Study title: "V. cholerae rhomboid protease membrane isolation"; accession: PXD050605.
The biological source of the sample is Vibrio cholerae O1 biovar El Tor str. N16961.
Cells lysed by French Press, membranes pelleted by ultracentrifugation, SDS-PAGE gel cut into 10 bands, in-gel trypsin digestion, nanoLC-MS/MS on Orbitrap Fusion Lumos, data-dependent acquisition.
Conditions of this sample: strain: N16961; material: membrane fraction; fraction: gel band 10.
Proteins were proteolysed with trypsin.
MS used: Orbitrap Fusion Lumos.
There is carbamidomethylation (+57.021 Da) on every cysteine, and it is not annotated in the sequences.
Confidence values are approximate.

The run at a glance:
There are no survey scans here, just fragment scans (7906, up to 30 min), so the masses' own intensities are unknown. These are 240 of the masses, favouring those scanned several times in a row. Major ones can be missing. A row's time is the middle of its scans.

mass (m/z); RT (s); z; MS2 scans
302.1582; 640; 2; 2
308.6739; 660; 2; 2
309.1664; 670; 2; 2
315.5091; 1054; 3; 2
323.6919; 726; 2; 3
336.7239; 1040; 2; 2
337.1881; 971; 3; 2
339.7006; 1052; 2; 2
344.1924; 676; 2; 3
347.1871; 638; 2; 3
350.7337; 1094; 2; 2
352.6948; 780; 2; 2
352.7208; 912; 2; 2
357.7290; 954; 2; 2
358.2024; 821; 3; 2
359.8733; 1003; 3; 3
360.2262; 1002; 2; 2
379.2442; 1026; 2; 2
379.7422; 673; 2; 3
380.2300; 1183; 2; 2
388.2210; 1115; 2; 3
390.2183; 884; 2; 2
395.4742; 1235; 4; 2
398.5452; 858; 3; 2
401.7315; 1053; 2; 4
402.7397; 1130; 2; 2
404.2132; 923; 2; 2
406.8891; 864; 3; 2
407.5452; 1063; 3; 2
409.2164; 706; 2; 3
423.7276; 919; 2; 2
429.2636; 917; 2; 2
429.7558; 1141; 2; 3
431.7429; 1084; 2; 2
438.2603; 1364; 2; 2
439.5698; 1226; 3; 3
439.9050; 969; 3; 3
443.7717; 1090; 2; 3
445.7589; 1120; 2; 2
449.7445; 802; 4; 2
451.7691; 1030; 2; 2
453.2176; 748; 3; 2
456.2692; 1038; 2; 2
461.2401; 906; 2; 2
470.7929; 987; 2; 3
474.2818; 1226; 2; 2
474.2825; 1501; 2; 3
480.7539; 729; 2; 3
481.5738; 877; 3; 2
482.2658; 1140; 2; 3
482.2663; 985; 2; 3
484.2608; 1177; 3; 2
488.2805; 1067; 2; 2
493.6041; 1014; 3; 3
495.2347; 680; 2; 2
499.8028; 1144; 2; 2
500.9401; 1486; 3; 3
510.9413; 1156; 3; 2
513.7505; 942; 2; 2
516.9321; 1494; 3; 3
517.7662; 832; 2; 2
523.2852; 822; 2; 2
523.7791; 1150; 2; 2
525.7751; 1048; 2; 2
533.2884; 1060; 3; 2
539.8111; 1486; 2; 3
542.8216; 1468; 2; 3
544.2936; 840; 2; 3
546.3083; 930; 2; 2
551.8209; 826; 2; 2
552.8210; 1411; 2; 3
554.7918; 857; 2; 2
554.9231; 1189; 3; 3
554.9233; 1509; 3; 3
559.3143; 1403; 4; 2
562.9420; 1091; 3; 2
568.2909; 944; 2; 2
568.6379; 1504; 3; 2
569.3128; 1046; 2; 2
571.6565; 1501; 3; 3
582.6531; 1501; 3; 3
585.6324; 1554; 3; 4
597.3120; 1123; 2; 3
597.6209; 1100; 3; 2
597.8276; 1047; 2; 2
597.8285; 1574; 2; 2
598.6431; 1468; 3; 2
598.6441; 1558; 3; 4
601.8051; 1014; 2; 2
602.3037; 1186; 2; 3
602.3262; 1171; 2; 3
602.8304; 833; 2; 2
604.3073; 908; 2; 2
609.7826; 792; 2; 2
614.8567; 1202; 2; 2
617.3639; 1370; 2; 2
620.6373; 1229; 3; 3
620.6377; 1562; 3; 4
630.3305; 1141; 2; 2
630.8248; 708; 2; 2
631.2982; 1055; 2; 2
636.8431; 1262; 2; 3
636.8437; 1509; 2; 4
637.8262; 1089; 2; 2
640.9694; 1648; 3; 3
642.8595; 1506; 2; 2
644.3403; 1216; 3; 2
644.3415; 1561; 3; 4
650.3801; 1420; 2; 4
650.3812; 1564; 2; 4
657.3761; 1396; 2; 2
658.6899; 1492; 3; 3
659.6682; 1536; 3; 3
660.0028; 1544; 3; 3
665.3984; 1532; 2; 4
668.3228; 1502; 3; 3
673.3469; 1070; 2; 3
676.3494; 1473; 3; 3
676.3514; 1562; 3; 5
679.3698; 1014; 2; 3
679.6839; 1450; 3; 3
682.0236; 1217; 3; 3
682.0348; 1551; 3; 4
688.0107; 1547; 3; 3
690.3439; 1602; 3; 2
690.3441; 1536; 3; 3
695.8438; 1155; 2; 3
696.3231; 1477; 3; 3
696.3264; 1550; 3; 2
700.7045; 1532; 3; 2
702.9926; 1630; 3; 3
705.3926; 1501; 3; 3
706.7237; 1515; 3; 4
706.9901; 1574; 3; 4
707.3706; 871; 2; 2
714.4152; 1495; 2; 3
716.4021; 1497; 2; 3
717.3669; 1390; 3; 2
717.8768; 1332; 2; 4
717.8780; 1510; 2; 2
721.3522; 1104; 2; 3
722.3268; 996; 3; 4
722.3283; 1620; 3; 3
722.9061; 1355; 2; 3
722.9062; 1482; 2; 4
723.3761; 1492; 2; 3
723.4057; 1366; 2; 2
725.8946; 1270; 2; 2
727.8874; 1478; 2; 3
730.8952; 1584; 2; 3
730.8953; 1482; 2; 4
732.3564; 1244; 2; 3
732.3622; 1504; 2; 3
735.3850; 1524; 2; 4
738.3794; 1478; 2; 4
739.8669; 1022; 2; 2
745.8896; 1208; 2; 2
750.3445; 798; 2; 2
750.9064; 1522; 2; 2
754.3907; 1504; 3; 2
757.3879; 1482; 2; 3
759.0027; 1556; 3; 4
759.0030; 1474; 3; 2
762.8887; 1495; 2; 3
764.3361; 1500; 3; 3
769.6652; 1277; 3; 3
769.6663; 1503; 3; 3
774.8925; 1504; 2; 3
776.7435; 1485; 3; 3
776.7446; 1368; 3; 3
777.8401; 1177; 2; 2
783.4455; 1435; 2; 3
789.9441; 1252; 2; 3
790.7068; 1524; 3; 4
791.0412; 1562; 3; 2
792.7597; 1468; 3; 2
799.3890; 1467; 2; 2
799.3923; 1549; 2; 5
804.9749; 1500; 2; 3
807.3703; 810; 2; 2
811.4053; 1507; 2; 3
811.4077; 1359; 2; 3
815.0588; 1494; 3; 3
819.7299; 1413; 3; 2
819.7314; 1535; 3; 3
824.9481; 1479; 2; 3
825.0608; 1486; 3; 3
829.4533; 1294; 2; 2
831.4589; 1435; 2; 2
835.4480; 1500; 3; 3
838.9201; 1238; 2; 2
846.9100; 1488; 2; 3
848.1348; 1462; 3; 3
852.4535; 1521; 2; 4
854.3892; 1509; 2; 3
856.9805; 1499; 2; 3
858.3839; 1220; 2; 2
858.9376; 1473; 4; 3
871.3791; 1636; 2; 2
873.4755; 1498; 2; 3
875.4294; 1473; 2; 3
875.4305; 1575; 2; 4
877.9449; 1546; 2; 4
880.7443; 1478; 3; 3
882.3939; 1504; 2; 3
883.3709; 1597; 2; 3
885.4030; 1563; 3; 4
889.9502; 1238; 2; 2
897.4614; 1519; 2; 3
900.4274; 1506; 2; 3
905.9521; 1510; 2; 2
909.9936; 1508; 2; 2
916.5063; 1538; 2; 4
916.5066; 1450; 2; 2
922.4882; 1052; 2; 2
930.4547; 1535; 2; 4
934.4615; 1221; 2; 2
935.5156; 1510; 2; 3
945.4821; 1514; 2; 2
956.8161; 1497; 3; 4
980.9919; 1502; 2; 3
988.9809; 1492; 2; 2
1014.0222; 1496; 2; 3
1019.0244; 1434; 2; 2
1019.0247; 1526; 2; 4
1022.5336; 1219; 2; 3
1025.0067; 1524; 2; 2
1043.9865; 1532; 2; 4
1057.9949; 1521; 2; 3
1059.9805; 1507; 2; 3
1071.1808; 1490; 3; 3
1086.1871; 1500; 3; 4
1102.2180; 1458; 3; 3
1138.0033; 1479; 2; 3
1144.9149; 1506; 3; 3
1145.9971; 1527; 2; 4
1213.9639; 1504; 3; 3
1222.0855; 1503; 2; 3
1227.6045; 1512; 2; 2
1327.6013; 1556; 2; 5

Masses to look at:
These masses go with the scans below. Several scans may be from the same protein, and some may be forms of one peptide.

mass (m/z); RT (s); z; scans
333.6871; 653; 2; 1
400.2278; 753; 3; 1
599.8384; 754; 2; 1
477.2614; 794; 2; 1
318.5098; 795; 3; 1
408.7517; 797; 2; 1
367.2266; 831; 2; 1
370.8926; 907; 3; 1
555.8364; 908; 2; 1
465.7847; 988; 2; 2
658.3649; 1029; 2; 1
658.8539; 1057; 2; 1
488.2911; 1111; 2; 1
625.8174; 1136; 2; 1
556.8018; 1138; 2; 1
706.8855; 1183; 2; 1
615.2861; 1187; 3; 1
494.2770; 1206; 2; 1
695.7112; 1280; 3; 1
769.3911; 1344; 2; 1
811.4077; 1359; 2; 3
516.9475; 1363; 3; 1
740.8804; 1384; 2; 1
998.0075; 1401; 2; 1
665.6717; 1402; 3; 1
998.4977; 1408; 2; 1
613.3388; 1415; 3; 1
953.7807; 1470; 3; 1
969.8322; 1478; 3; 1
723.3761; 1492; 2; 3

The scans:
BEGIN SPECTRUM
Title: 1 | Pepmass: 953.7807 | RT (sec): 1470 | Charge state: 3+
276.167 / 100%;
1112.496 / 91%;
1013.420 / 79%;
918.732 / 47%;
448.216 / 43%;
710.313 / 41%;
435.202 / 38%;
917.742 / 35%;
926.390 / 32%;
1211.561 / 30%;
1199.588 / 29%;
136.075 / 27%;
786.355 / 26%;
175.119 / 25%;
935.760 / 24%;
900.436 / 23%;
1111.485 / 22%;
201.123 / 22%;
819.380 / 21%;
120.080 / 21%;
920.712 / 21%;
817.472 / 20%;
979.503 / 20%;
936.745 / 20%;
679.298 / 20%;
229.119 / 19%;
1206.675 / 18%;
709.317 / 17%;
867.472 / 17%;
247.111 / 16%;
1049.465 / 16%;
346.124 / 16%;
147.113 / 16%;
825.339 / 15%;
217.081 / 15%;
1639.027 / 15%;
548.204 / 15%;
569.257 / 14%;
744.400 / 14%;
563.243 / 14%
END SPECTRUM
Interpreted peaks: {"175.119": "y1", "276.167": "y2", "448.216": "y4", "563.243": "y5", "710.313": "y6", "825.339": "y7", "926.390": "y8", "1013.420": "y9", "1112.496": "y10", "1211.561": "y11", "217.081": "int SE", "346.124": "int TED", "120.080": "immonium F", "136.075": "immonium Y"}
Candidates, best first:
  AASEGELAGILGYTEDAVVSTDFN[+0.9840]GDTR (confidence 0.90)
Source protein: Glyceraldehyde-3-phosphate dehydrogenase (VC_2000, Q9KQJ8)

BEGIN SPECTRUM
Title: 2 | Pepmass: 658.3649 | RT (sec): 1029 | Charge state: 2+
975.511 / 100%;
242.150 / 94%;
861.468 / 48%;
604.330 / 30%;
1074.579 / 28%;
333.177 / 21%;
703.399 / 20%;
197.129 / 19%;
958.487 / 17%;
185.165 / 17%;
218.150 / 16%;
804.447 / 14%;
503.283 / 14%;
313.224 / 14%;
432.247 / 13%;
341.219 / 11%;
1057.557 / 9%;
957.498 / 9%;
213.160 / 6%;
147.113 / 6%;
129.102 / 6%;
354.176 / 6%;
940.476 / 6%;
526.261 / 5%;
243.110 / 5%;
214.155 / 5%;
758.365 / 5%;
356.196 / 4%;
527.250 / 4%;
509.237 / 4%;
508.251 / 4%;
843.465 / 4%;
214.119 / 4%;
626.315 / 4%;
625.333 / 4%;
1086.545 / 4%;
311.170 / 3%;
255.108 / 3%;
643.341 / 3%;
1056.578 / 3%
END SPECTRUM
Interpreted peaks: {"147.113": "y1", "218.150": "y2", "333.177": "y3", "432.247": "y4", "503.283": "y5", "604.330": "y6", "703.399": "y7", "804.447": "y8", "861.468": "y9", "975.511": "y10", "1074.579": "y11", "242.150": "b3", "341.219": "b4", "129.102": "y1-H2O", "843.465": "y9-H2O", "957.498": "y10-H2O", "958.487": "y10-NH3", "1056.578": "y11-H2O", "1057.557": "y11-NH3", "214.155": "a3", "313.224": "a4", "185.165": "int LV-CO", "213.160": "int LV", "214.119": "int VN"}
Candidates, best first:
  GALVNGTVTAVDAK (confidence 0.99)
Source protein: 30S ribosomal protein S1 (VC_1915, Q9KQT3)

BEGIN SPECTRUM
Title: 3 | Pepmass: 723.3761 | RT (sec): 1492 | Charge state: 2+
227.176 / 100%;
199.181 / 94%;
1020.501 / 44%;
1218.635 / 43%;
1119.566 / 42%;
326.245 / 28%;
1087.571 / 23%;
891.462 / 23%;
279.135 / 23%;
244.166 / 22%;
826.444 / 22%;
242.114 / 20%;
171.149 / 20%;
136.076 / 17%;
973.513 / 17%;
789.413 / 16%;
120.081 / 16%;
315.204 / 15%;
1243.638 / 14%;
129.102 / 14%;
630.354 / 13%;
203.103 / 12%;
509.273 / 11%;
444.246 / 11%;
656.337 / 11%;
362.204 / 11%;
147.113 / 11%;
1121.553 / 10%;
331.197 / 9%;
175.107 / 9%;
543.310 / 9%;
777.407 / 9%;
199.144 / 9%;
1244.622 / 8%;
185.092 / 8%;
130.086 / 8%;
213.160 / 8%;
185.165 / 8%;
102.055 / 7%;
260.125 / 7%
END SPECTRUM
Interpreted peaks: {"147.113": "y1", "362.204": "y4", "509.273": "y5", "656.337": "y6", "826.444": "y8", "973.513": "y9", "1087.571": "y10", "1243.638": "y12", "203.103": "b2", "260.125": "b3", "129.102": "y1-H2O", "130.086": "y1-NH3", "185.092": "b2-H2O", "242.114": "b3-H2O", "175.107": "a2", "120.081": "immonium F"}
Candidates, best first:
  TTGVNFGLFFGASK (confidence 0.99)
Source protein: PhaC PHA synthase (VC_2662, Q9KNR9)
Another precursor seems to contribute: LIVVENFSVEAPK/2 at m/z 722.91, with b2 227.176, y2 244.166, y3 315.204, b3 326.245, y4 444.246, y8 891.462, y9 1020.501, y10 1119.566, y11 1218.635

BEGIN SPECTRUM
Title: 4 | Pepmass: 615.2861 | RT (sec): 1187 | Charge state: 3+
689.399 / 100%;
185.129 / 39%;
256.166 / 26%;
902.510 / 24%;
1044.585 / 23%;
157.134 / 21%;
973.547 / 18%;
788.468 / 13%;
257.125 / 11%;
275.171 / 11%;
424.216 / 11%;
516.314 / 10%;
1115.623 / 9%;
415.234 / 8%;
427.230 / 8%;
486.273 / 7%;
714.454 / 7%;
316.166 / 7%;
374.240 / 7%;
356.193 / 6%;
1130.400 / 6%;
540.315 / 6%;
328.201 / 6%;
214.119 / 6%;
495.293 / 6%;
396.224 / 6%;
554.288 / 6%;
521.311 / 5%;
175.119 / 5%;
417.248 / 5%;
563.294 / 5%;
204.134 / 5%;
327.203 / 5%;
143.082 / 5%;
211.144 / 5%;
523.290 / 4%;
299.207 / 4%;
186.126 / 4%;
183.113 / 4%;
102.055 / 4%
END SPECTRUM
Interpreted peaks: {"175.119": "y1", "417.248": "y3", "516.314": "y4", "714.454": "y6", "1130.400": "b9", "102.055": "immonium E"}
Candidates, best first:
  HNEFDDNEEVVVIER (confidence 0.90)
Source protein: Chromosome segregation ATPase (VC_1423, Q9KS38)
Another precursor seems to contribute: IAAANVPAFVAGK/2 at m/z 614.86, with b2 185.129, y2 204.134, b3 256.166, y3 275.171, b4 327.203, y4 374.240, y5 521.311, b6 540.315, y7 689.399, y8 788.468, y9 902.510, y10 973.547, y11 1044.585, y12 1115.623

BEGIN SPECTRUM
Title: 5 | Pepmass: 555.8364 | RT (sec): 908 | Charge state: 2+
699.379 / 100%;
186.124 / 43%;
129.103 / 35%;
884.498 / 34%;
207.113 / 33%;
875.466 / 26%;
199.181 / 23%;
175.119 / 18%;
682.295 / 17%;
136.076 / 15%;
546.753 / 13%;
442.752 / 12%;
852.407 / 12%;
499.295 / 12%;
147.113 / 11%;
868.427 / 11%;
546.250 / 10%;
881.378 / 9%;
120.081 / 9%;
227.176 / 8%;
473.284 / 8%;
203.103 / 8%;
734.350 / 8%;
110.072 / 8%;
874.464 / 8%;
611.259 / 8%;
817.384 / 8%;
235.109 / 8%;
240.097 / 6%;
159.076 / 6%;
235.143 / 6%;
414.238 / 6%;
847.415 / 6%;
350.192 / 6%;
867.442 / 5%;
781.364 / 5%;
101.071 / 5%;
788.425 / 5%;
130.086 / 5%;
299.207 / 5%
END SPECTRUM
Interpreted peaks: {"175.119": "y1", "473.284": "y4", "699.379": "y6", "350.192": "y6++", "414.238": "y7++", "884.498": "y8", "442.752": "y8++", "499.295": "y9++", "227.176": "b2", "199.181": "a2", "299.207": "int LGK", "101.071": "immonium Q"}
Candidates, best first:
  LLGKPELGQR (confidence 0.99)
Source protein: UDP-glucose 4-epimerase (VC_0262, Q9KV94)

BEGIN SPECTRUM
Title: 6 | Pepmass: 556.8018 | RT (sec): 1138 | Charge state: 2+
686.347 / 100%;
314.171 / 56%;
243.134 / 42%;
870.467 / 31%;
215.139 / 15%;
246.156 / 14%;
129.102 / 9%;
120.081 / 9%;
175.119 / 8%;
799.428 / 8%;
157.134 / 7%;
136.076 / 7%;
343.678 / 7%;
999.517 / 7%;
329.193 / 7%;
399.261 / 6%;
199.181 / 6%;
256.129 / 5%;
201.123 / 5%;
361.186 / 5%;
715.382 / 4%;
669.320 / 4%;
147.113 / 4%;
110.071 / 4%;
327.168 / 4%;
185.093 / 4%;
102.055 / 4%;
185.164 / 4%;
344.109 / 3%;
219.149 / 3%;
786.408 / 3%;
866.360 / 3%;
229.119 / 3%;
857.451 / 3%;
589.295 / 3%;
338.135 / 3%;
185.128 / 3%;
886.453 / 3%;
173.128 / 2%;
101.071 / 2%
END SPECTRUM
Interpreted peaks: {"175.119": "y1", "246.156": "y2", "361.186": "y3", "589.295": "y5", "686.347": "y6", "343.678": "y6++", "799.428": "y7", "870.467": "y8", "999.517": "y9", "243.134": "b2", "314.171": "b3", "669.320": "y6-NH3", "215.139": "a2", "157.134": "int AI-CO", "185.128": "int AI", "201.123": "int LD-CO", "229.119": "int LD", "102.055": "immonium E"}
Candidates, best first:
  IEAIPLDDAR (confidence 0.99)
Source protein: DNA polymerase III subunit alpha (dnaE, P52022)

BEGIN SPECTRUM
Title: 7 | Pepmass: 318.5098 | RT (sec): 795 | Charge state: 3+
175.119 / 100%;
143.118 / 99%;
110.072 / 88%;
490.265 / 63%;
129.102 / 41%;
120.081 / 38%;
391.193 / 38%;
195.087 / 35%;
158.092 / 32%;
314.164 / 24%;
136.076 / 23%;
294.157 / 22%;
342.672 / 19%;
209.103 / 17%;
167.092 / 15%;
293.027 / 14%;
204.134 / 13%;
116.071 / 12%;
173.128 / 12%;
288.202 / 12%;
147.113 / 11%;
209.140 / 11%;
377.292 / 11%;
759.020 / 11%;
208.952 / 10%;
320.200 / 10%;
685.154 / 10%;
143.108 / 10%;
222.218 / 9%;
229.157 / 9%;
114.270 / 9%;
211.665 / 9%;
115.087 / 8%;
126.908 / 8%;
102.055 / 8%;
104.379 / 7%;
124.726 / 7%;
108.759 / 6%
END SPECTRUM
Interpreted peaks: {"175.119": "y1", "391.193": "y3", "490.265": "y4", "314.164": "y5++", "342.672": "y6++", "158.092": "y1-NH3", "143.118": "a2", "167.092": "int GH-CO", "195.087": "int GH", "294.157": "int VGH", "110.072": "immonium H"}
Candidates, best first:
  GIVGHVTDR (confidence 0.99)
Source protein: Spermidine/putrescine import ATP-binding protein PotA (potA, Q9KS33)

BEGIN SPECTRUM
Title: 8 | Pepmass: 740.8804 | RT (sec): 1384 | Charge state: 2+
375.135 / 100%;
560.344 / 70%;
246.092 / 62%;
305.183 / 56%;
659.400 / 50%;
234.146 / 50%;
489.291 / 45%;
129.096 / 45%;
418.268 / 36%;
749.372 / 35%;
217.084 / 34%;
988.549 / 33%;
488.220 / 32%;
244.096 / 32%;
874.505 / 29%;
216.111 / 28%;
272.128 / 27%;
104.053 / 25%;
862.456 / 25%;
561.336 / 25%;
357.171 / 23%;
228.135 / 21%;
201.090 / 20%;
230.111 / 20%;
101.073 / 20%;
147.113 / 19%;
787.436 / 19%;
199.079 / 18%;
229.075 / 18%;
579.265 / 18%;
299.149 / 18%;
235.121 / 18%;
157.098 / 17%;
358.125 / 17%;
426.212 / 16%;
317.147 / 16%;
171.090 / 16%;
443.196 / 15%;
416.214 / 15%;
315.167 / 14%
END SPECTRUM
Interpreted peaks: {"147.113": "y1", "579.265": "y5", "749.372": "y7", "862.456": "y8", "157.098": "b2", "272.128": "b3", "488.220": "b5-H2O"}
Candidates, best first:
  GVDFSILGLSETDK (confidence 0.90)
Source protein: PhaC PHA synthase (VC_2662, Q9KNR9)
Another precursor seems to contribute: MNEISTQVSELNSQVAALASK/3 at m/z 740.71, with y2 234.146, b2 246.092, y3 305.183, b3 375.135, y4 418.268, y6 560.344, y9 874.505, y10 988.549

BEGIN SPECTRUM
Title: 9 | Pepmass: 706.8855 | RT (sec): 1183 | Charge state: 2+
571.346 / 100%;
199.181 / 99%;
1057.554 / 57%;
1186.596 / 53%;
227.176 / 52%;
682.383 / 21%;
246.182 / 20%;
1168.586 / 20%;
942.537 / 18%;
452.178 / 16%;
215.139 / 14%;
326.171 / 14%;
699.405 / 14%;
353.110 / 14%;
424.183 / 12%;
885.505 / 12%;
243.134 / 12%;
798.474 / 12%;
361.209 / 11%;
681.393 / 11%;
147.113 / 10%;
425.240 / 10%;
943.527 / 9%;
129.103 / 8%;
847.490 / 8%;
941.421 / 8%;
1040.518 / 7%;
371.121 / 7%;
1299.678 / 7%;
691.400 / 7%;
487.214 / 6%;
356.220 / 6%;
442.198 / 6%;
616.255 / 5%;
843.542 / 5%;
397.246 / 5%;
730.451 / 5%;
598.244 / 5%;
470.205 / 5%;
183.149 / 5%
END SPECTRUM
Interpreted peaks: no assignments
Candidates, best first: unassigned
Some peaks fit a peptide that may have been co-isolated: ILENGSVQPLDVK/2 at m/z 706.39, with y1 147.113, b2 227.176, y2 246.182, b3 356.220, y3 361.209, y5 571.346, y6 699.405, y7 798.474, y8 885.505

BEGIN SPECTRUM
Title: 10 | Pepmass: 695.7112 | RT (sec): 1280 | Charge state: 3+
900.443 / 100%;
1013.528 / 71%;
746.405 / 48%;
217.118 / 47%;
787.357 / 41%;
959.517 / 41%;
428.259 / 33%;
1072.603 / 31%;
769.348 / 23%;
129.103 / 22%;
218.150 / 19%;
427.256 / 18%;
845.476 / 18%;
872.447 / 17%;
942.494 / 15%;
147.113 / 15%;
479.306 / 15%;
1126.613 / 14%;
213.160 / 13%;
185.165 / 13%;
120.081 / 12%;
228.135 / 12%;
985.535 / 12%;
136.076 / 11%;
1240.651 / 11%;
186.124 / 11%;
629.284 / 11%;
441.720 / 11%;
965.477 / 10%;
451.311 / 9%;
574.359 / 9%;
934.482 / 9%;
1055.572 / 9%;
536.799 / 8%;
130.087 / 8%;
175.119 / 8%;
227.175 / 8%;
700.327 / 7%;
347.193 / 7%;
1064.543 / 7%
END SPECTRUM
Interpreted peaks: {"147.113": "y1", "218.150": "y2", "347.193": "y3", "574.359": "y5", "746.405": "y7", "845.476": "y8", "959.517": "y9", "1072.603": "y10", "536.799": "y10++", "629.284": "b5", "700.327": "b6", "787.357": "b7", "900.443": "b8", "1013.528": "b9", "1126.613": "b10", "1240.651": "b11", "934.482": "b17++", "129.103": "y1-H2O", "130.087": "y1-NH3", "942.494": "y9-NH3", "1055.572": "y10-NH3", "769.348": "b7-H2O", "441.720": "b8-H2O++", "872.447": "a8", "985.535": "a9", "227.175": "int LI", "228.135": "int LN"}
Candidates, best first:
  DRIEDASLILNVGDKVEAK (confidence 0.99)
Source protein: 30S ribosomal protein S1 (VC_1915, Q9KQT3)

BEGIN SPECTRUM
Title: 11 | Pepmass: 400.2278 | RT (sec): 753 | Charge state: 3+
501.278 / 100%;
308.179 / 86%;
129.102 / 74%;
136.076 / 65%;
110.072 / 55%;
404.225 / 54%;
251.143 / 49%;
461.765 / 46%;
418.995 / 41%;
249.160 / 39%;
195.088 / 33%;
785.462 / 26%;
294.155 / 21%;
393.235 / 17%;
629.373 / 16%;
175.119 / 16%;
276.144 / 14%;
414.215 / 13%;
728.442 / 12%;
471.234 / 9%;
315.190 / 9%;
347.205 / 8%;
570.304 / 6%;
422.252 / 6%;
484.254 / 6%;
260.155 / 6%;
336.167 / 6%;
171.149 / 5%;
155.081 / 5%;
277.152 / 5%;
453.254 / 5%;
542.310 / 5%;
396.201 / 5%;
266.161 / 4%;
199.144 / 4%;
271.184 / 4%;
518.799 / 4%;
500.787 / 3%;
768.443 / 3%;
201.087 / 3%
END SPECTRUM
Interpreted peaks: {"175.119": "y1", "347.205": "y3", "404.225": "y4", "501.278": "y5", "251.143": "y5++", "629.373": "y6", "315.190": "y6++", "728.442": "y7", "785.462": "y8", "393.235": "y8++", "461.765": "y9++", "308.179": "y9+++", "277.152": "b2", "414.215": "b3", "471.234": "b4", "570.304": "b5", "484.254": "y5-NH3", "768.443": "y8-NH3", "396.201": "b3-H2O", "453.254": "b9-H2O++", "249.160": "a2", "542.310": "a5", "155.081": "int PG", "195.088": "int HG", "294.155": "int HGV", "422.252": "int HGVK", "110.072": "immonium H", "136.076": "immonium Y"}
Candidates, best first:
  YLHGVKPGATR (confidence 0.99)
Source protein: RNA chaperone ProQ (proQ, Q9KRY6)

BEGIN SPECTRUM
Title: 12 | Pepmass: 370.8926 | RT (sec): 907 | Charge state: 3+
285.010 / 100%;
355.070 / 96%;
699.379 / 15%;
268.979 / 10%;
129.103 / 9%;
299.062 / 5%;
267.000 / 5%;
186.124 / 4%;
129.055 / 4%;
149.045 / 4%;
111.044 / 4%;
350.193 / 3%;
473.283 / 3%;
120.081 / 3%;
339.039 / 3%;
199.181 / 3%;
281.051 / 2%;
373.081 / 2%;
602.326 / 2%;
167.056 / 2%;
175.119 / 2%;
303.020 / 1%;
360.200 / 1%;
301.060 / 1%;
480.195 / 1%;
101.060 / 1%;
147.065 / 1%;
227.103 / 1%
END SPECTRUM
The same neutral mass as scan 5, in a different charge state and at about the same time. Recurring here: that scan's y1, y4, y6 and y6++.
Interpreted peaks: {"175.119": "y1", "360.200": "y3", "473.283": "y4", "602.326": "y5", "699.379": "y6", "350.193": "y6++", "199.181": "a2"}
Candidates, best first:
  LLGKPELGQR (confidence 0.90)
Source protein: UDP-glucose 4-epimerase (VC_0262, Q9KV94)

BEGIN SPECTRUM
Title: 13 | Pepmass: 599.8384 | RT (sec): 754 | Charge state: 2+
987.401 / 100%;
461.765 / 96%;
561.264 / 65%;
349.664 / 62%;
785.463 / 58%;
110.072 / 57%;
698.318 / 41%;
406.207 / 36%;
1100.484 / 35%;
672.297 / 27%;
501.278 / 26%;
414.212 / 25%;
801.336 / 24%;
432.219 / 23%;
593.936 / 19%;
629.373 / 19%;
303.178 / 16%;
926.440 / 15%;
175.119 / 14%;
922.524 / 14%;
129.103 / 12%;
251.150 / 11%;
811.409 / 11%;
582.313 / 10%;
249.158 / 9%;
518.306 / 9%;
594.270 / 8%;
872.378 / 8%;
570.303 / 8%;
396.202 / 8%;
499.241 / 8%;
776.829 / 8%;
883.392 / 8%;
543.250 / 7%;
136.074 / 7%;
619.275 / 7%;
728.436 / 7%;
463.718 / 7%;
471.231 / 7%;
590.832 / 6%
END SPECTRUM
The same neutral mass as scan 11, in a different charge state and at about the same time. The peaks in common include scan 11's b4, b5, y1, y5, y6, y7, y8 and y9++.
Interpreted peaks: {"175.119": "y1", "501.278": "y5", "629.373": "y6", "728.436": "y7", "785.463": "y8", "922.524": "y9", "461.765": "y9++", "518.306": "y10++", "414.212": "b3", "471.231": "b4", "570.303": "b5", "396.202": "b3-H2O", "249.158": "a2", "590.832": "p-H2O++", "110.072": "immonium H", "136.074": "immonium Y"}
Candidates, best first:
  YLHGVKPGATR (confidence 0.99)
Source protein: RNA chaperone ProQ (proQ, Q9KRY6)

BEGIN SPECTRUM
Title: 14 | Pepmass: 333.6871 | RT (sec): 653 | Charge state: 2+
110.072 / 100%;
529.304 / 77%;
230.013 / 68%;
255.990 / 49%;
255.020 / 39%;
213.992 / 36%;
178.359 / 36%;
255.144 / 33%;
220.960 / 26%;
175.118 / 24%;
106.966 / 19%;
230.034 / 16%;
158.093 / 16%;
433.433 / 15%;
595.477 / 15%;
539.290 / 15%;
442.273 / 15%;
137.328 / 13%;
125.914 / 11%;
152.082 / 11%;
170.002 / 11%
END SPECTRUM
Interpreted peaks: no assignments
Candidates, best first: not identified

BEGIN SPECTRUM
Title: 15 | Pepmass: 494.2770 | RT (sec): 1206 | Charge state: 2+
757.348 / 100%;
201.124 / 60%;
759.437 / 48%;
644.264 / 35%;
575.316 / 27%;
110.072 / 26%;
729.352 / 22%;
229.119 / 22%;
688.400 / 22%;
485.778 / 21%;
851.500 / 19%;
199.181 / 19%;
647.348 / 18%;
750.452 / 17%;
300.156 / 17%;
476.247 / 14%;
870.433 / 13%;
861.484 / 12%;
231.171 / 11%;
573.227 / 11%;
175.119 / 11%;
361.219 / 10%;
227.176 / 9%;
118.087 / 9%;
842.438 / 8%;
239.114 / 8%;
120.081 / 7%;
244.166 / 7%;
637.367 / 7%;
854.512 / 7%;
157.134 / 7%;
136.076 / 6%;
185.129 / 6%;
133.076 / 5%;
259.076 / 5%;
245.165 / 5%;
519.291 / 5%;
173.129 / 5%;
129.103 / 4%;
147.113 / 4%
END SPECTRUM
Interpreted peaks: {"175.119": "y1", "361.219": "y3", "476.247": "y4", "575.316": "y5", "688.400": "y6", "759.437": "y7", "229.119": "b2", "300.156": "b3", "854.512": "y8-H2O", "201.124": "a2"}
Candidates, best first:
  DIALVDVSR (confidence 0.99)
Source protein: Retropepsin-like aspartic endopeptidase domain-containing protein (VC_1162, Q9KSU4)

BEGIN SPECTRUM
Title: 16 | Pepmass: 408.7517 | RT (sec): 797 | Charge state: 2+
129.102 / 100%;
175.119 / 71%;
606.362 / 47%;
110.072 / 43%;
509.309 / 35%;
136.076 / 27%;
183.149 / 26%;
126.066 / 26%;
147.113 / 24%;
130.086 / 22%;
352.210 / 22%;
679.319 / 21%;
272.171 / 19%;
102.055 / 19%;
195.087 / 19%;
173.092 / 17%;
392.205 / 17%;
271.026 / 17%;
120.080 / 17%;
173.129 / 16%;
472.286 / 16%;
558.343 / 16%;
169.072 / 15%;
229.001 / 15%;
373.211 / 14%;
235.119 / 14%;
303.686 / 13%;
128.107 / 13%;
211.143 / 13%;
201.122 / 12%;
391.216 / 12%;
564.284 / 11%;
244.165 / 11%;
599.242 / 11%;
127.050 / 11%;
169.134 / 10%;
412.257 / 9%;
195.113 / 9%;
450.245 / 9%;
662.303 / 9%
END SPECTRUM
Interpreted peaks: {"147.113": "y1", "244.165": "y2", "412.257": "y4", "509.309": "y5", "606.362": "y6", "303.686": "y6++", "352.210": "y7++", "211.143": "b2", "129.102": "y1-H2O", "130.086": "y1-NH3", "183.149": "a2"}
Candidates, best first:
  LPPPPAPK (confidence 0.95)
Source protein: Retropepsin-like aspartic endopeptidase domain-containing protein (VC_1162, Q9KSU4)

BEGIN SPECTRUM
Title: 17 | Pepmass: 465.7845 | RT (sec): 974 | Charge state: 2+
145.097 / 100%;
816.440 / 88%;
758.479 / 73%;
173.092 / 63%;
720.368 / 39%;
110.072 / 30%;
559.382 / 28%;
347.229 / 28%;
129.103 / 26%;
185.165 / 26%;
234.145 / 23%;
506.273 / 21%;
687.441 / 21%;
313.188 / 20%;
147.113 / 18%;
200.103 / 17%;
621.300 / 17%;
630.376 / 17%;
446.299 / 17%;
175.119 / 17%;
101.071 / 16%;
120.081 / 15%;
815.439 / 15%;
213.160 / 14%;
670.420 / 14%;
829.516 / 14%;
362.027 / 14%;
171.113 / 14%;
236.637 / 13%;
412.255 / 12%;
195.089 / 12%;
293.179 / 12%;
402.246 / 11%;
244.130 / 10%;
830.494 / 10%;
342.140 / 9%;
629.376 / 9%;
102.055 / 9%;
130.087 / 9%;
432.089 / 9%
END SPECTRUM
Interpreted peaks: {"147.113": "y1", "234.145": "y2", "347.229": "y3", "446.299": "y4", "559.382": "y5", "687.441": "y6", "758.479": "y7", "829.516": "y8", "173.092": "b2", "244.130": "b3", "129.103": "y1-H2O", "130.087": "y1-NH3", "670.420": "y6-NH3", "145.097": "a2", "185.165": "int LV-CO", "200.103": "int AQ", "213.160": "int LV", "313.188": "int AQL", "412.255": "int AQLV", "101.071": "immonium Q"}
Candidates, best first:
  TAAQLVLSK (confidence 0.99)
Source protein: Pyruvate kinase (VC_0485, Q9KUN0)

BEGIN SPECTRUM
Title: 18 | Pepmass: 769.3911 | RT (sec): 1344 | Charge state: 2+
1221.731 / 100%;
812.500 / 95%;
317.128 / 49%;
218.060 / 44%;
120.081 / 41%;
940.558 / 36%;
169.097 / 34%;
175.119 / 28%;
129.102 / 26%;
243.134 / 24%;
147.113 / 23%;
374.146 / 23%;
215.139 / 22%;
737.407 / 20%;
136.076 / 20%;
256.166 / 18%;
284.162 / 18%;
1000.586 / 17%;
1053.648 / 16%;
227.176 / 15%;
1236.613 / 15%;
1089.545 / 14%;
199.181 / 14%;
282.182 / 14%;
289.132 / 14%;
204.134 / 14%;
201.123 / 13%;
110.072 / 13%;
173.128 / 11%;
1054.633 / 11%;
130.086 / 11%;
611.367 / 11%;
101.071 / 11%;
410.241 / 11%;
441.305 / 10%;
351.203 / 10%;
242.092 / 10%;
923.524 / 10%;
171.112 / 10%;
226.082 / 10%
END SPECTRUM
Interpreted peaks: {"147.113": "y1", "1089.545": "y11", "1236.613": "y12", "129.102": "y1-H2O", "130.086": "y1-NH3", "284.162": "b3-H2O", "120.081": "immonium F"}
Candidates, best first:
  TSIFDADAGIALTDK (confidence 0.60)
Source protein: Glyceraldehyde-3-phosphate dehydrogenase (VC_2000, Q9KQJ8), if the peptide is right

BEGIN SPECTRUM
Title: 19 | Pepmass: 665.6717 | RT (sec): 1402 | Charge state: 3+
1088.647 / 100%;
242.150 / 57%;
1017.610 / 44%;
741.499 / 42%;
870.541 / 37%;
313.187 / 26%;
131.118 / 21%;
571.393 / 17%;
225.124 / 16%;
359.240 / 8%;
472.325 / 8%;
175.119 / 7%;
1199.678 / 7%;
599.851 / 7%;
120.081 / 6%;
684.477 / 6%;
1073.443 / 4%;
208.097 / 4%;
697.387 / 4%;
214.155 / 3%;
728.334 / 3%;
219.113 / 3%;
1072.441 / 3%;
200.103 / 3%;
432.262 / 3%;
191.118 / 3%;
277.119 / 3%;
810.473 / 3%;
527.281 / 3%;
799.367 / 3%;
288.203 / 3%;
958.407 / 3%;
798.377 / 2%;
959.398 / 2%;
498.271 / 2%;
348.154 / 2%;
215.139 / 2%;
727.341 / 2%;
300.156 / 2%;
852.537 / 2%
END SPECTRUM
Interpreted peaks: {"498.271": "y4", "727.341": "y6", "798.377": "y7", "958.407": "y8", "1072.441": "y9", "300.156": "b3", "527.281": "b5", "697.387": "b7", "810.473": "b8", "225.124": "b2-H2O", "215.139": "a2", "120.081": "immonium F"}
Candidates, best first:
  IEGVQIGLINCADNGFFK (confidence 0.45)
  IEGVQIGLLNCADNGFFK (confidence 0.45)
Source protein: PhaC PHA synthase (VC_2662, Q9KNR9)
Another precursor seems to contribute: LQAFEGIVIAIR/2 at m/z 665.40, with y1 175.119, b2 242.150, y2 288.203, b3 313.187, y3 359.240, y4 472.325, y5 571.393, y6 684.477, y7 741.499, y8 870.541, y9 1017.610, y10 1088.647

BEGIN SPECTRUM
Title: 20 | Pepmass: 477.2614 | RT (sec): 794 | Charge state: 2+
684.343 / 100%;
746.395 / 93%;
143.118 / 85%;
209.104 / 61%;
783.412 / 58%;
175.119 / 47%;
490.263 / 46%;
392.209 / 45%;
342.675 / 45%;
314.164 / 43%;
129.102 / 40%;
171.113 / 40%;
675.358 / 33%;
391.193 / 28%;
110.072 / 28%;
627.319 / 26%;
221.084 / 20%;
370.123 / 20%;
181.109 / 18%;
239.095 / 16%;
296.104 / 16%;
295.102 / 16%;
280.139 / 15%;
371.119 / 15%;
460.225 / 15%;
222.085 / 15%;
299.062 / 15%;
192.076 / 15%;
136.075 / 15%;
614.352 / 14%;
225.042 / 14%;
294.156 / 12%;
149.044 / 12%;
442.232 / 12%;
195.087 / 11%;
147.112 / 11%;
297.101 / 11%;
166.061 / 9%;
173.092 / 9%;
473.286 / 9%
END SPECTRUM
Same neutral mass as scan 7, at another charge and at about the same time. The peaks in common include scan 7's y1, y3, y4, y5++ and y6++.
Interpreted peaks: {"175.119": "y1", "391.193": "y3", "490.263": "y4", "627.319": "y5", "314.164": "y5++", "684.343": "y6", "342.675": "y6++", "783.412": "y7", "392.209": "y7++", "171.113": "b2", "143.118": "a2", "195.087": "int GH", "294.156": "int VGH", "110.072": "immonium H"}
Candidates, best first:
  GIVGHVTDR (confidence 0.99)
Source protein: Spermidine/putrescine import ATP-binding protein PotA (potA, Q9KS33)

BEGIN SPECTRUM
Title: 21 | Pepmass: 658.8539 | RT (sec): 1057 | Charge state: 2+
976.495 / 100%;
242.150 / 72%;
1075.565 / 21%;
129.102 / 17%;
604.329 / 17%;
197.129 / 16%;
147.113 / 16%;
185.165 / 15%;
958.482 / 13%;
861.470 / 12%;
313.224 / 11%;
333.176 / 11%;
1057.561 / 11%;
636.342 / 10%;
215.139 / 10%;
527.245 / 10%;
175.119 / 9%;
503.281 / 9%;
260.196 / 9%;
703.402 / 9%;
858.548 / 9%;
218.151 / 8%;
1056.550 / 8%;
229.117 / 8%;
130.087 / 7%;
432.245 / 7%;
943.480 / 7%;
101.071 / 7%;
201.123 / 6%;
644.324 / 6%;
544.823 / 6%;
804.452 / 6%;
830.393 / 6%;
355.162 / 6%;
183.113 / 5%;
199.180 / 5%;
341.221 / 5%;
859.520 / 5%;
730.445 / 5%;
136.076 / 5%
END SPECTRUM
Against scan 2, the neutral mass is about 0.98 Da heavier. The peaks in common include scan 2's y2, y3, y4, y5, y6, y7, y8 and y9. Moved by the same mass: scan 2's y10 to 976.495, y11 to 1075.565.
Interpreted peaks: {"147.113": "y1", "218.151": "y2", "333.176": "y3", "432.245": "y4", "503.281": "y5", "604.329": "y6", "703.402": "y7", "804.452": "y8", "861.470": "y9", "976.495": "y10", "1075.565": "y11", "242.150": "b3", "341.221": "b4", "129.102": "y1-H2O", "130.087": "y1-NH3", "201.123": "y2-NH3", "958.482": "y10-H2O", "1057.561": "y11-H2O", "101.071": "a2", "313.224": "a4"}
Candidates, best first:
  GALVN[+0.9840]GTVTAVDAK (confidence 0.99)
Source protein: 30S ribosomal protein S1 (VC_1915, Q9KQT3)

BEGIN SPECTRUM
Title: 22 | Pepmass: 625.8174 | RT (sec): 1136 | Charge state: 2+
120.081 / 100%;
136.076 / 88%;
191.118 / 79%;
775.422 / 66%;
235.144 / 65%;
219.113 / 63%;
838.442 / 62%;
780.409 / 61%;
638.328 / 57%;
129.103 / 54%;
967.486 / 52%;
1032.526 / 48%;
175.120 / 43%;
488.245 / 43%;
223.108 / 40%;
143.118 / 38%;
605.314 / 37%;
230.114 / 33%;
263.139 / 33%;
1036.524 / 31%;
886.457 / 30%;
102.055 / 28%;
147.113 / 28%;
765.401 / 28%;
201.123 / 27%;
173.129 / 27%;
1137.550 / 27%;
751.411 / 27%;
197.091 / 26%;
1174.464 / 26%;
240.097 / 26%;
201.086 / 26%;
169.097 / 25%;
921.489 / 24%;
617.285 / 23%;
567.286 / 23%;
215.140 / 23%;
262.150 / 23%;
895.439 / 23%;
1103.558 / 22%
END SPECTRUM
Interpreted peaks: {"175.120": "y1", "921.489": "y8", "1137.550": "y10", "201.123": "b2", "617.285": "b6", "1032.526": "y9-H2O", "173.129": "a2", "102.055": "immonium E", "120.081": "immonium F"}
Candidates, best first:
  ISESAEQLAFR (confidence 0.90)
Source protein: histidine kinase (VC_A0238, Q9KMT2)

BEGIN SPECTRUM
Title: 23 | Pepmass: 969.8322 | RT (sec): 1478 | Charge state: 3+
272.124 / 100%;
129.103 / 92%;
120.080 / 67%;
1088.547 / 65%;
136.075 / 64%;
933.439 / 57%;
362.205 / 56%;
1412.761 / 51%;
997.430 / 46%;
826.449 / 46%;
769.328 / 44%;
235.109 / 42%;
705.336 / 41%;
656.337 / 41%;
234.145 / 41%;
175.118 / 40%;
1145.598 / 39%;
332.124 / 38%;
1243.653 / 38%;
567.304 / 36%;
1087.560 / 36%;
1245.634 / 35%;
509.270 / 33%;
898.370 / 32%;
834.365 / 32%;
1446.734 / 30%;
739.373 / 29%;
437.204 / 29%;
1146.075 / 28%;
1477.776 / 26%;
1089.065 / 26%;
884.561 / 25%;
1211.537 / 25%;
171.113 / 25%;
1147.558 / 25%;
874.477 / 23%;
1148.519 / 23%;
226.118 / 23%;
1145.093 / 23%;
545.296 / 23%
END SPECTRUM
Compared with scan 3, the neutral mass is about 1461.74 Da heavier. Recurring here: scan 3's y4, y5, y6, y8, y10 and y12.
Interpreted peaks: {"234.145": "y2", "362.205": "y4", "509.270": "y5", "656.337": "y6", "826.449": "y8", "1087.560": "y10", "1243.653": "y12", "1088.547": "y21++", "1145.093": "y22++", "272.124": "b3", "129.103": "a2", "120.080": "immonium F", "1145.598": "y22++ 13C"}
Candidates, best first:
  GVDFSILGLSETDKTTGVNFGLFFGASK (confidence 0.90)
Source protein: PhaC PHA synthase (VC_2662, Q9KNR9)

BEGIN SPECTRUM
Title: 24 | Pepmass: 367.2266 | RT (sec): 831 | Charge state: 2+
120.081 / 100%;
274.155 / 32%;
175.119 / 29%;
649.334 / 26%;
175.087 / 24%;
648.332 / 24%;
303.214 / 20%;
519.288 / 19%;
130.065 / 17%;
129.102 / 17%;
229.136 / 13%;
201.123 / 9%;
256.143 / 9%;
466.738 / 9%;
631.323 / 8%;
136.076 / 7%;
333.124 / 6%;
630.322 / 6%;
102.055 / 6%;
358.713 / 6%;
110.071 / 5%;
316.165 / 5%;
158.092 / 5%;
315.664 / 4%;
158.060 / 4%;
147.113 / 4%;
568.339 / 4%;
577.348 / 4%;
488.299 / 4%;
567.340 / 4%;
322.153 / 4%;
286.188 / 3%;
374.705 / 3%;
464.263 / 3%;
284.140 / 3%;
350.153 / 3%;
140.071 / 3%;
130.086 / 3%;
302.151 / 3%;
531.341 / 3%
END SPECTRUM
Interpreted peaks: no assignments
Candidates, best first: no confident match

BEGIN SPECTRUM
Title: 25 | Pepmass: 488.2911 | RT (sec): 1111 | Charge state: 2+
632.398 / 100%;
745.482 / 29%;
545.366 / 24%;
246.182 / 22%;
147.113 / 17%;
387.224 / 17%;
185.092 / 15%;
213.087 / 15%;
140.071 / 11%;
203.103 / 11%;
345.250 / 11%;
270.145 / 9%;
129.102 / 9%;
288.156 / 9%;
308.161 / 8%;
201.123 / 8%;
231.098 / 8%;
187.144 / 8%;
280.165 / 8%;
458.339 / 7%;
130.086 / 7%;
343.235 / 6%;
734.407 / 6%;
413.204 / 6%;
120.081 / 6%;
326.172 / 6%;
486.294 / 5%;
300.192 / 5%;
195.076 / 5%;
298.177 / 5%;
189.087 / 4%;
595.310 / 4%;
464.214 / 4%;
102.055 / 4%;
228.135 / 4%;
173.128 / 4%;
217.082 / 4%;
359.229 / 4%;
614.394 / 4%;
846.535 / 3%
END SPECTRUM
Interpreted peaks: {"147.113": "y1", "246.182": "y2", "345.250": "y3", "458.339": "y4", "545.366": "y5", "632.398": "y6", "745.482": "y7", "846.535": "y8", "231.098": "b2", "129.102": "y1-H2O", "130.086": "y1-NH3", "614.394": "y6-H2O", "213.087": "b2-H2O", "326.172": "b3-H2O", "413.204": "b4-H2O", "102.055": "a1", "203.103": "a2", "173.128": "int IS-CO", "201.123": "int IS", "270.145": "int ISS-H2O", "288.156": "int ISS", "300.192": "int SLV", "387.224": "int SSLV"}
Candidates, best first:
  ETISSLVVK (confidence 0.99)
Source protein: Protein-export protein SecB (secB, Q9KNS8)

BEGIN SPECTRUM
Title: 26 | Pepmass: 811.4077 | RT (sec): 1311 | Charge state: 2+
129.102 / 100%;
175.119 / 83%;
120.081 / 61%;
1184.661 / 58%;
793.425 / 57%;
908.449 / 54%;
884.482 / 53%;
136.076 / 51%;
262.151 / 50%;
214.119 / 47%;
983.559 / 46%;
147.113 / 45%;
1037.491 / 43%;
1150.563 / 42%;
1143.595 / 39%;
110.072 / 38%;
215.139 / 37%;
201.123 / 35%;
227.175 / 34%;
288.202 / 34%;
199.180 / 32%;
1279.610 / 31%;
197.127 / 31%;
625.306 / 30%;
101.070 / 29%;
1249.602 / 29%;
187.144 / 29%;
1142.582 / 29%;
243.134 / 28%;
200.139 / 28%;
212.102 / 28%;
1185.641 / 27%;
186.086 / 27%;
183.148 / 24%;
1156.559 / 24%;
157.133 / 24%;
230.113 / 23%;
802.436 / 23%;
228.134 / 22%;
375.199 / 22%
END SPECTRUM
Interpreted peaks: {"175.119": "y1", "288.202": "y2", "793.425": "y7", "908.449": "y8", "1037.491": "y9", "1150.563": "y10", "1279.610": "y11", "230.113": "b3", "212.102": "b3-H2O", "101.070": "a2", "136.076": "immonium Y"}
Candidates, best first:
  GATIELEDGVEGYIR (confidence 0.99)
Source protein: 30S ribosomal protein S1 (VC_1915, Q9KQT3)

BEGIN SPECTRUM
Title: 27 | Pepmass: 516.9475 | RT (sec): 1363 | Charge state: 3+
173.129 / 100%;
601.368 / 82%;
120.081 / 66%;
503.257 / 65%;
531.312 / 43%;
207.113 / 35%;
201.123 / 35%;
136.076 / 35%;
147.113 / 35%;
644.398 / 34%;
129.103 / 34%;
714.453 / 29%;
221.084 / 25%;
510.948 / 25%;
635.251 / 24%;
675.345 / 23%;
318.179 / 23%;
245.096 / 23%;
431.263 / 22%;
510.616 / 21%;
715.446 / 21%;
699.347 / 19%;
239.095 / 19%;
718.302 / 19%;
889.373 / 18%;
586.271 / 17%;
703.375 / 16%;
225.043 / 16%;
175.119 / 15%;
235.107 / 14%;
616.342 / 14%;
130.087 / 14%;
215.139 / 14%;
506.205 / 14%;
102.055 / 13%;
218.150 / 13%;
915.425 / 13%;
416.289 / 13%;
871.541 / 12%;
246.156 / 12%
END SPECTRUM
Interpreted peaks: {"147.113": "y1", "318.179": "y3", "431.263": "y4", "601.368": "y6", "714.453": "y7", "235.107": "b2", "129.103": "y1-H2O", "130.087": "y1-NH3", "718.302": "b7-H2O", "207.113": "a2", "510.948": "p-H2O+++", "102.055": "immonium E", "136.076": "immonium Y"}
Candidates, best first:
  AYEEAATVIGIINGK (confidence 0.90)
Source protein: 30S ribosomal protein S1 (VC_1915, Q9KQT3)

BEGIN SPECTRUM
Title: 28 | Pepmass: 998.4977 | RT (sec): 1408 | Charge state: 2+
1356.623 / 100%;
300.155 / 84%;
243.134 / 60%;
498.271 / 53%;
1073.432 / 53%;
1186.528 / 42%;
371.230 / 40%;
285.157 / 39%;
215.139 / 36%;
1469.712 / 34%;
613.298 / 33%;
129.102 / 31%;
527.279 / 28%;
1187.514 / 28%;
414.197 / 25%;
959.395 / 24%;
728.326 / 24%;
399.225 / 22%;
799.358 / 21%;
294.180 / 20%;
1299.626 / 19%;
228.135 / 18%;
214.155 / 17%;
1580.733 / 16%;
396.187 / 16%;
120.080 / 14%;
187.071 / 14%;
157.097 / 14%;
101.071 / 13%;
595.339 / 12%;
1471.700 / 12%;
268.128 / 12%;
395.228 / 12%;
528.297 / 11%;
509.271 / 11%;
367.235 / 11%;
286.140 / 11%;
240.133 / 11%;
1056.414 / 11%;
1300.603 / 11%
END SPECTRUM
Interpreted peaks: {"294.180": "y2", "498.271": "y4", "613.298": "y5", "728.326": "y6", "799.358": "y7", "959.395": "y8", "1073.432": "y9", "1186.528": "y10", "1356.623": "y12", "1469.712": "y13", "243.134": "b2", "300.155": "b3", "399.225": "b4", "527.279": "b5", "129.102": "y1-H2O", "1056.414": "y9-NH3", "1580.733": "y14-NH3", "509.271": "b5-H2O", "215.139": "a2", "371.230": "a4", "157.097": "int GV", "187.071": "int EG", "228.135": "int VQ", "268.128": "int EGV-H2O", "285.157": "int GVQ", "286.140": "int EGV", "414.197": "int EGVQ", "101.071": "immonium Q", "120.080": "immonium F"}
Candidates, best first:
  IEGVQIGLINCADN[+0.9840]GFFK (confidence 0.50)
  IEGVQIGLLNCADN[+0.9840]GFFK (confidence 0.50)
Source protein: PhaC PHA synthase (VC_2662, Q9KNR9)

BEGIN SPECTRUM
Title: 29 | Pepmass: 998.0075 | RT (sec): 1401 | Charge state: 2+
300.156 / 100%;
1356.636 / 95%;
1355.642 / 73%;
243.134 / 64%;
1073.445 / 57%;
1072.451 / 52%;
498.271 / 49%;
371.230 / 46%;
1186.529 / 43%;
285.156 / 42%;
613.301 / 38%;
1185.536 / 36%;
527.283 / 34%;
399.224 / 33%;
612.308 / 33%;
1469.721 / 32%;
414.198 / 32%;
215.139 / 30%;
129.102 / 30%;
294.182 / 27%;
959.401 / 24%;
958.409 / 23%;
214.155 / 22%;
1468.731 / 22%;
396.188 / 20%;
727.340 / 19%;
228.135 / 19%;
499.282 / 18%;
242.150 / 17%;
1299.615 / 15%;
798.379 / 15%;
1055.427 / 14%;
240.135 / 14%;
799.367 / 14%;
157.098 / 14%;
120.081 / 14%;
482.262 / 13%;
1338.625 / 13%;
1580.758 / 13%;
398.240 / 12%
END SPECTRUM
Interpreted peaks: {"294.182": "y2", "498.271": "y4", "612.308": "y5", "727.340": "y6", "798.379": "y7", "958.409": "y8", "1072.451": "y9", "1185.536": "y10", "1355.642": "y12", "1468.731": "y13", "243.134": "b2", "300.156": "b3", "399.224": "b4", "527.283": "b5", "129.102": "y1-H2O", "1055.427": "y9-NH3", "1338.625": "y12-NH3", "215.139": "a2", "371.230": "a4", "157.098": "int GV", "214.155": "int QI-CO", "228.135": "int VQ", "242.150": "int QI", "285.156": "int GVQ", "398.240": "int GVQI", "414.198": "int EGVQ", "120.081": "immonium F", "1073.445": "y9 13C", "1186.529": "y10 13C", "1356.636": "y12 13C"}
Candidates, best first:
  IEGVQIGLINCADNGFFK (confidence 0.50)
  IEGVQIGLLNCADNGFFK (confidence 0.50)
Source protein: PhaC PHA synthase (VC_2662, Q9KNR9)

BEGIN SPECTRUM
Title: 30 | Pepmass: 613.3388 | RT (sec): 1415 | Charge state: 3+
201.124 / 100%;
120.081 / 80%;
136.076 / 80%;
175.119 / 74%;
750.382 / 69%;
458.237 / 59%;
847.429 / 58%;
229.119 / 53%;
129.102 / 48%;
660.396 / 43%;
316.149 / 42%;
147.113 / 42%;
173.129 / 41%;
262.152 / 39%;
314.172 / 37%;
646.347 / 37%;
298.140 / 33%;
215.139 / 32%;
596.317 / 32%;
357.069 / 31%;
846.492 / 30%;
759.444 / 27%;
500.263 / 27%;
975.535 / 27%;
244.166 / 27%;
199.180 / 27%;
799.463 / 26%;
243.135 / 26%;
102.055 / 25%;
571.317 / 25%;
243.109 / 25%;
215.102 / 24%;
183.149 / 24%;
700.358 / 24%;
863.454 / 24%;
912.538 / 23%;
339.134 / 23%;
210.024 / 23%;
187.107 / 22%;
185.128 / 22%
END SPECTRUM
Interpreted peaks: {"147.113": "y1", "660.396": "y6", "846.492": "y8", "975.535": "y9", "750.382": "b7", "863.454": "b8", "129.102": "y1-H2O", "102.055": "immonium E"}
Candidates, best first:
  HDVVLGEIESVTIDAIK (confidence 0.90)
Source protein: Retropepsin-like aspartic endopeptidase domain-containing protein (VC_1162, Q9KSU4)

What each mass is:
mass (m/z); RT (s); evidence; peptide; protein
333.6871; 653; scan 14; unknown; -
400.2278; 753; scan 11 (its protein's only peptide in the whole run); YLHGVKPGATR; proQ (rests on one peptide)
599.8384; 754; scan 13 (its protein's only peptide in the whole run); YLHGVKPGATR; proQ (rests on one peptide)
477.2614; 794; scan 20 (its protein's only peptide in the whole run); GIVGHVTDR; potA (rests on one peptide)
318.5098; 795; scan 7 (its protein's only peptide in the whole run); GIVGHVTDR; potA (rests on one peptide)
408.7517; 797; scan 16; LPPPPAPK; Retropepsin-like aspartic endopeptidase domain-containing protein (Q9KSU4)
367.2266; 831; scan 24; unknown; -
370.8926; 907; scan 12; LLGKPELGQR; UDP-glucose 4-epimerase (Q9KV94)
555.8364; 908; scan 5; LLGKPELGQR; UDP-glucose 4-epimerase (Q9KV94)
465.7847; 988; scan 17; TAAQLVLSK; Pyruvate kinase (Q9KUN0)
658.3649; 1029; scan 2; GALVNGTVTAVDAK; 30S ribosomal protein S1 (Q9KQT3)
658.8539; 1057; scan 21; GALVN[+0.9840]GTVTAVDAK; 30S ribosomal protein S1 (Q9KQT3)
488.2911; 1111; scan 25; ETISSLVVK; secB
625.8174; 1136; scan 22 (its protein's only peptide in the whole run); ISESAEQLAFR; histidine kinase (Q9KMT2) (rests on one peptide)
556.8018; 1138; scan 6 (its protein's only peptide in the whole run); IEAIPLDDAR; dnaE (rests on one peptide)
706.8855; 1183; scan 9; unknown; -
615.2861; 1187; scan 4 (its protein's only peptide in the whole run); HNEFDDNEEVVVIER; Chromosome segregation ATPase (Q9KS38) (rests on one peptide)
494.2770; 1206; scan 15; DIALVDVSR; Retropepsin-like aspartic endopeptidase domain-containing protein (Q9KSU4)
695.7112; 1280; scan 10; DRIEDASLILNVGDKVEAK; 30S ribosomal protein S1 (Q9KQT3)
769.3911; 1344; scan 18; TSIFDADAGIALTDK (uncertain); Glyceraldehyde-3-phosphate dehydrogenase (Q9KQJ8), if the peptide is right
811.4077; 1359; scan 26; GATIELEDGVEGYIR; 30S ribosomal protein S1 (Q9KQT3)
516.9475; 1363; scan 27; AYEEAATVIGIINGK; 30S ribosomal protein S1 (Q9KQT3)
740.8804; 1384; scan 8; GVDFSILGLSETDK; PhaC PHA synthase (Q9KNR9)
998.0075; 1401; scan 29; IEGVQIGLINCADNGFFK (I or L uncertain); PhaC PHA synthase (Q9KNR9)
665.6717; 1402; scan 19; IEGVQIGLINCADNGFFK (I or L uncertain); PhaC PHA synthase (Q9KNR9)
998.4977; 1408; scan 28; IEGVQIGLINCADN[+0.9840]GFFK (I or L uncertain); PhaC PHA synthase (Q9KNR9)
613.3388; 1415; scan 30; HDVVLGEIESVTIDAIK; Retropepsin-like aspartic endopeptidase domain-containing protein (Q9KSU4)
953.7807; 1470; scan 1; AASEGELAGILGYTEDAVVSTDFN[+0.9840]GDTR; Glyceraldehyde-3-phosphate dehydrogenase (Q9KQJ8)
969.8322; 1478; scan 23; GVDFSILGLSETDKTTGVNFGLFFGASK; PhaC PHA synthase (Q9KNR9)
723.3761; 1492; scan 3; TTGVNFGLFFGASK; PhaC PHA synthase (Q9KNR9)

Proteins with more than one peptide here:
- Scans 2, 10, 21, 26 and 27: 4 peptides of 30S ribosomal protein S1 (VC_1915, Q9KQT3). These scans cover residues 101-115, 451-479 and 486-504 of its 556 residues.
- Scans 3, 8, 19, 23, 28 and 29: 4 peptides of PhaC PHA synthase (VC_2662, Q9KNR9). These scans cover residues 63-90 and 165-182 of its 191 residues.
- Scans 15, 16 and 30: 3 peptides of Retropepsin-like aspartic endopeptidase domain-containing protein (VC_1162, Q9KSU4). These scans cover residues 77-84, 104-120 and 229-237 of its 245 residues.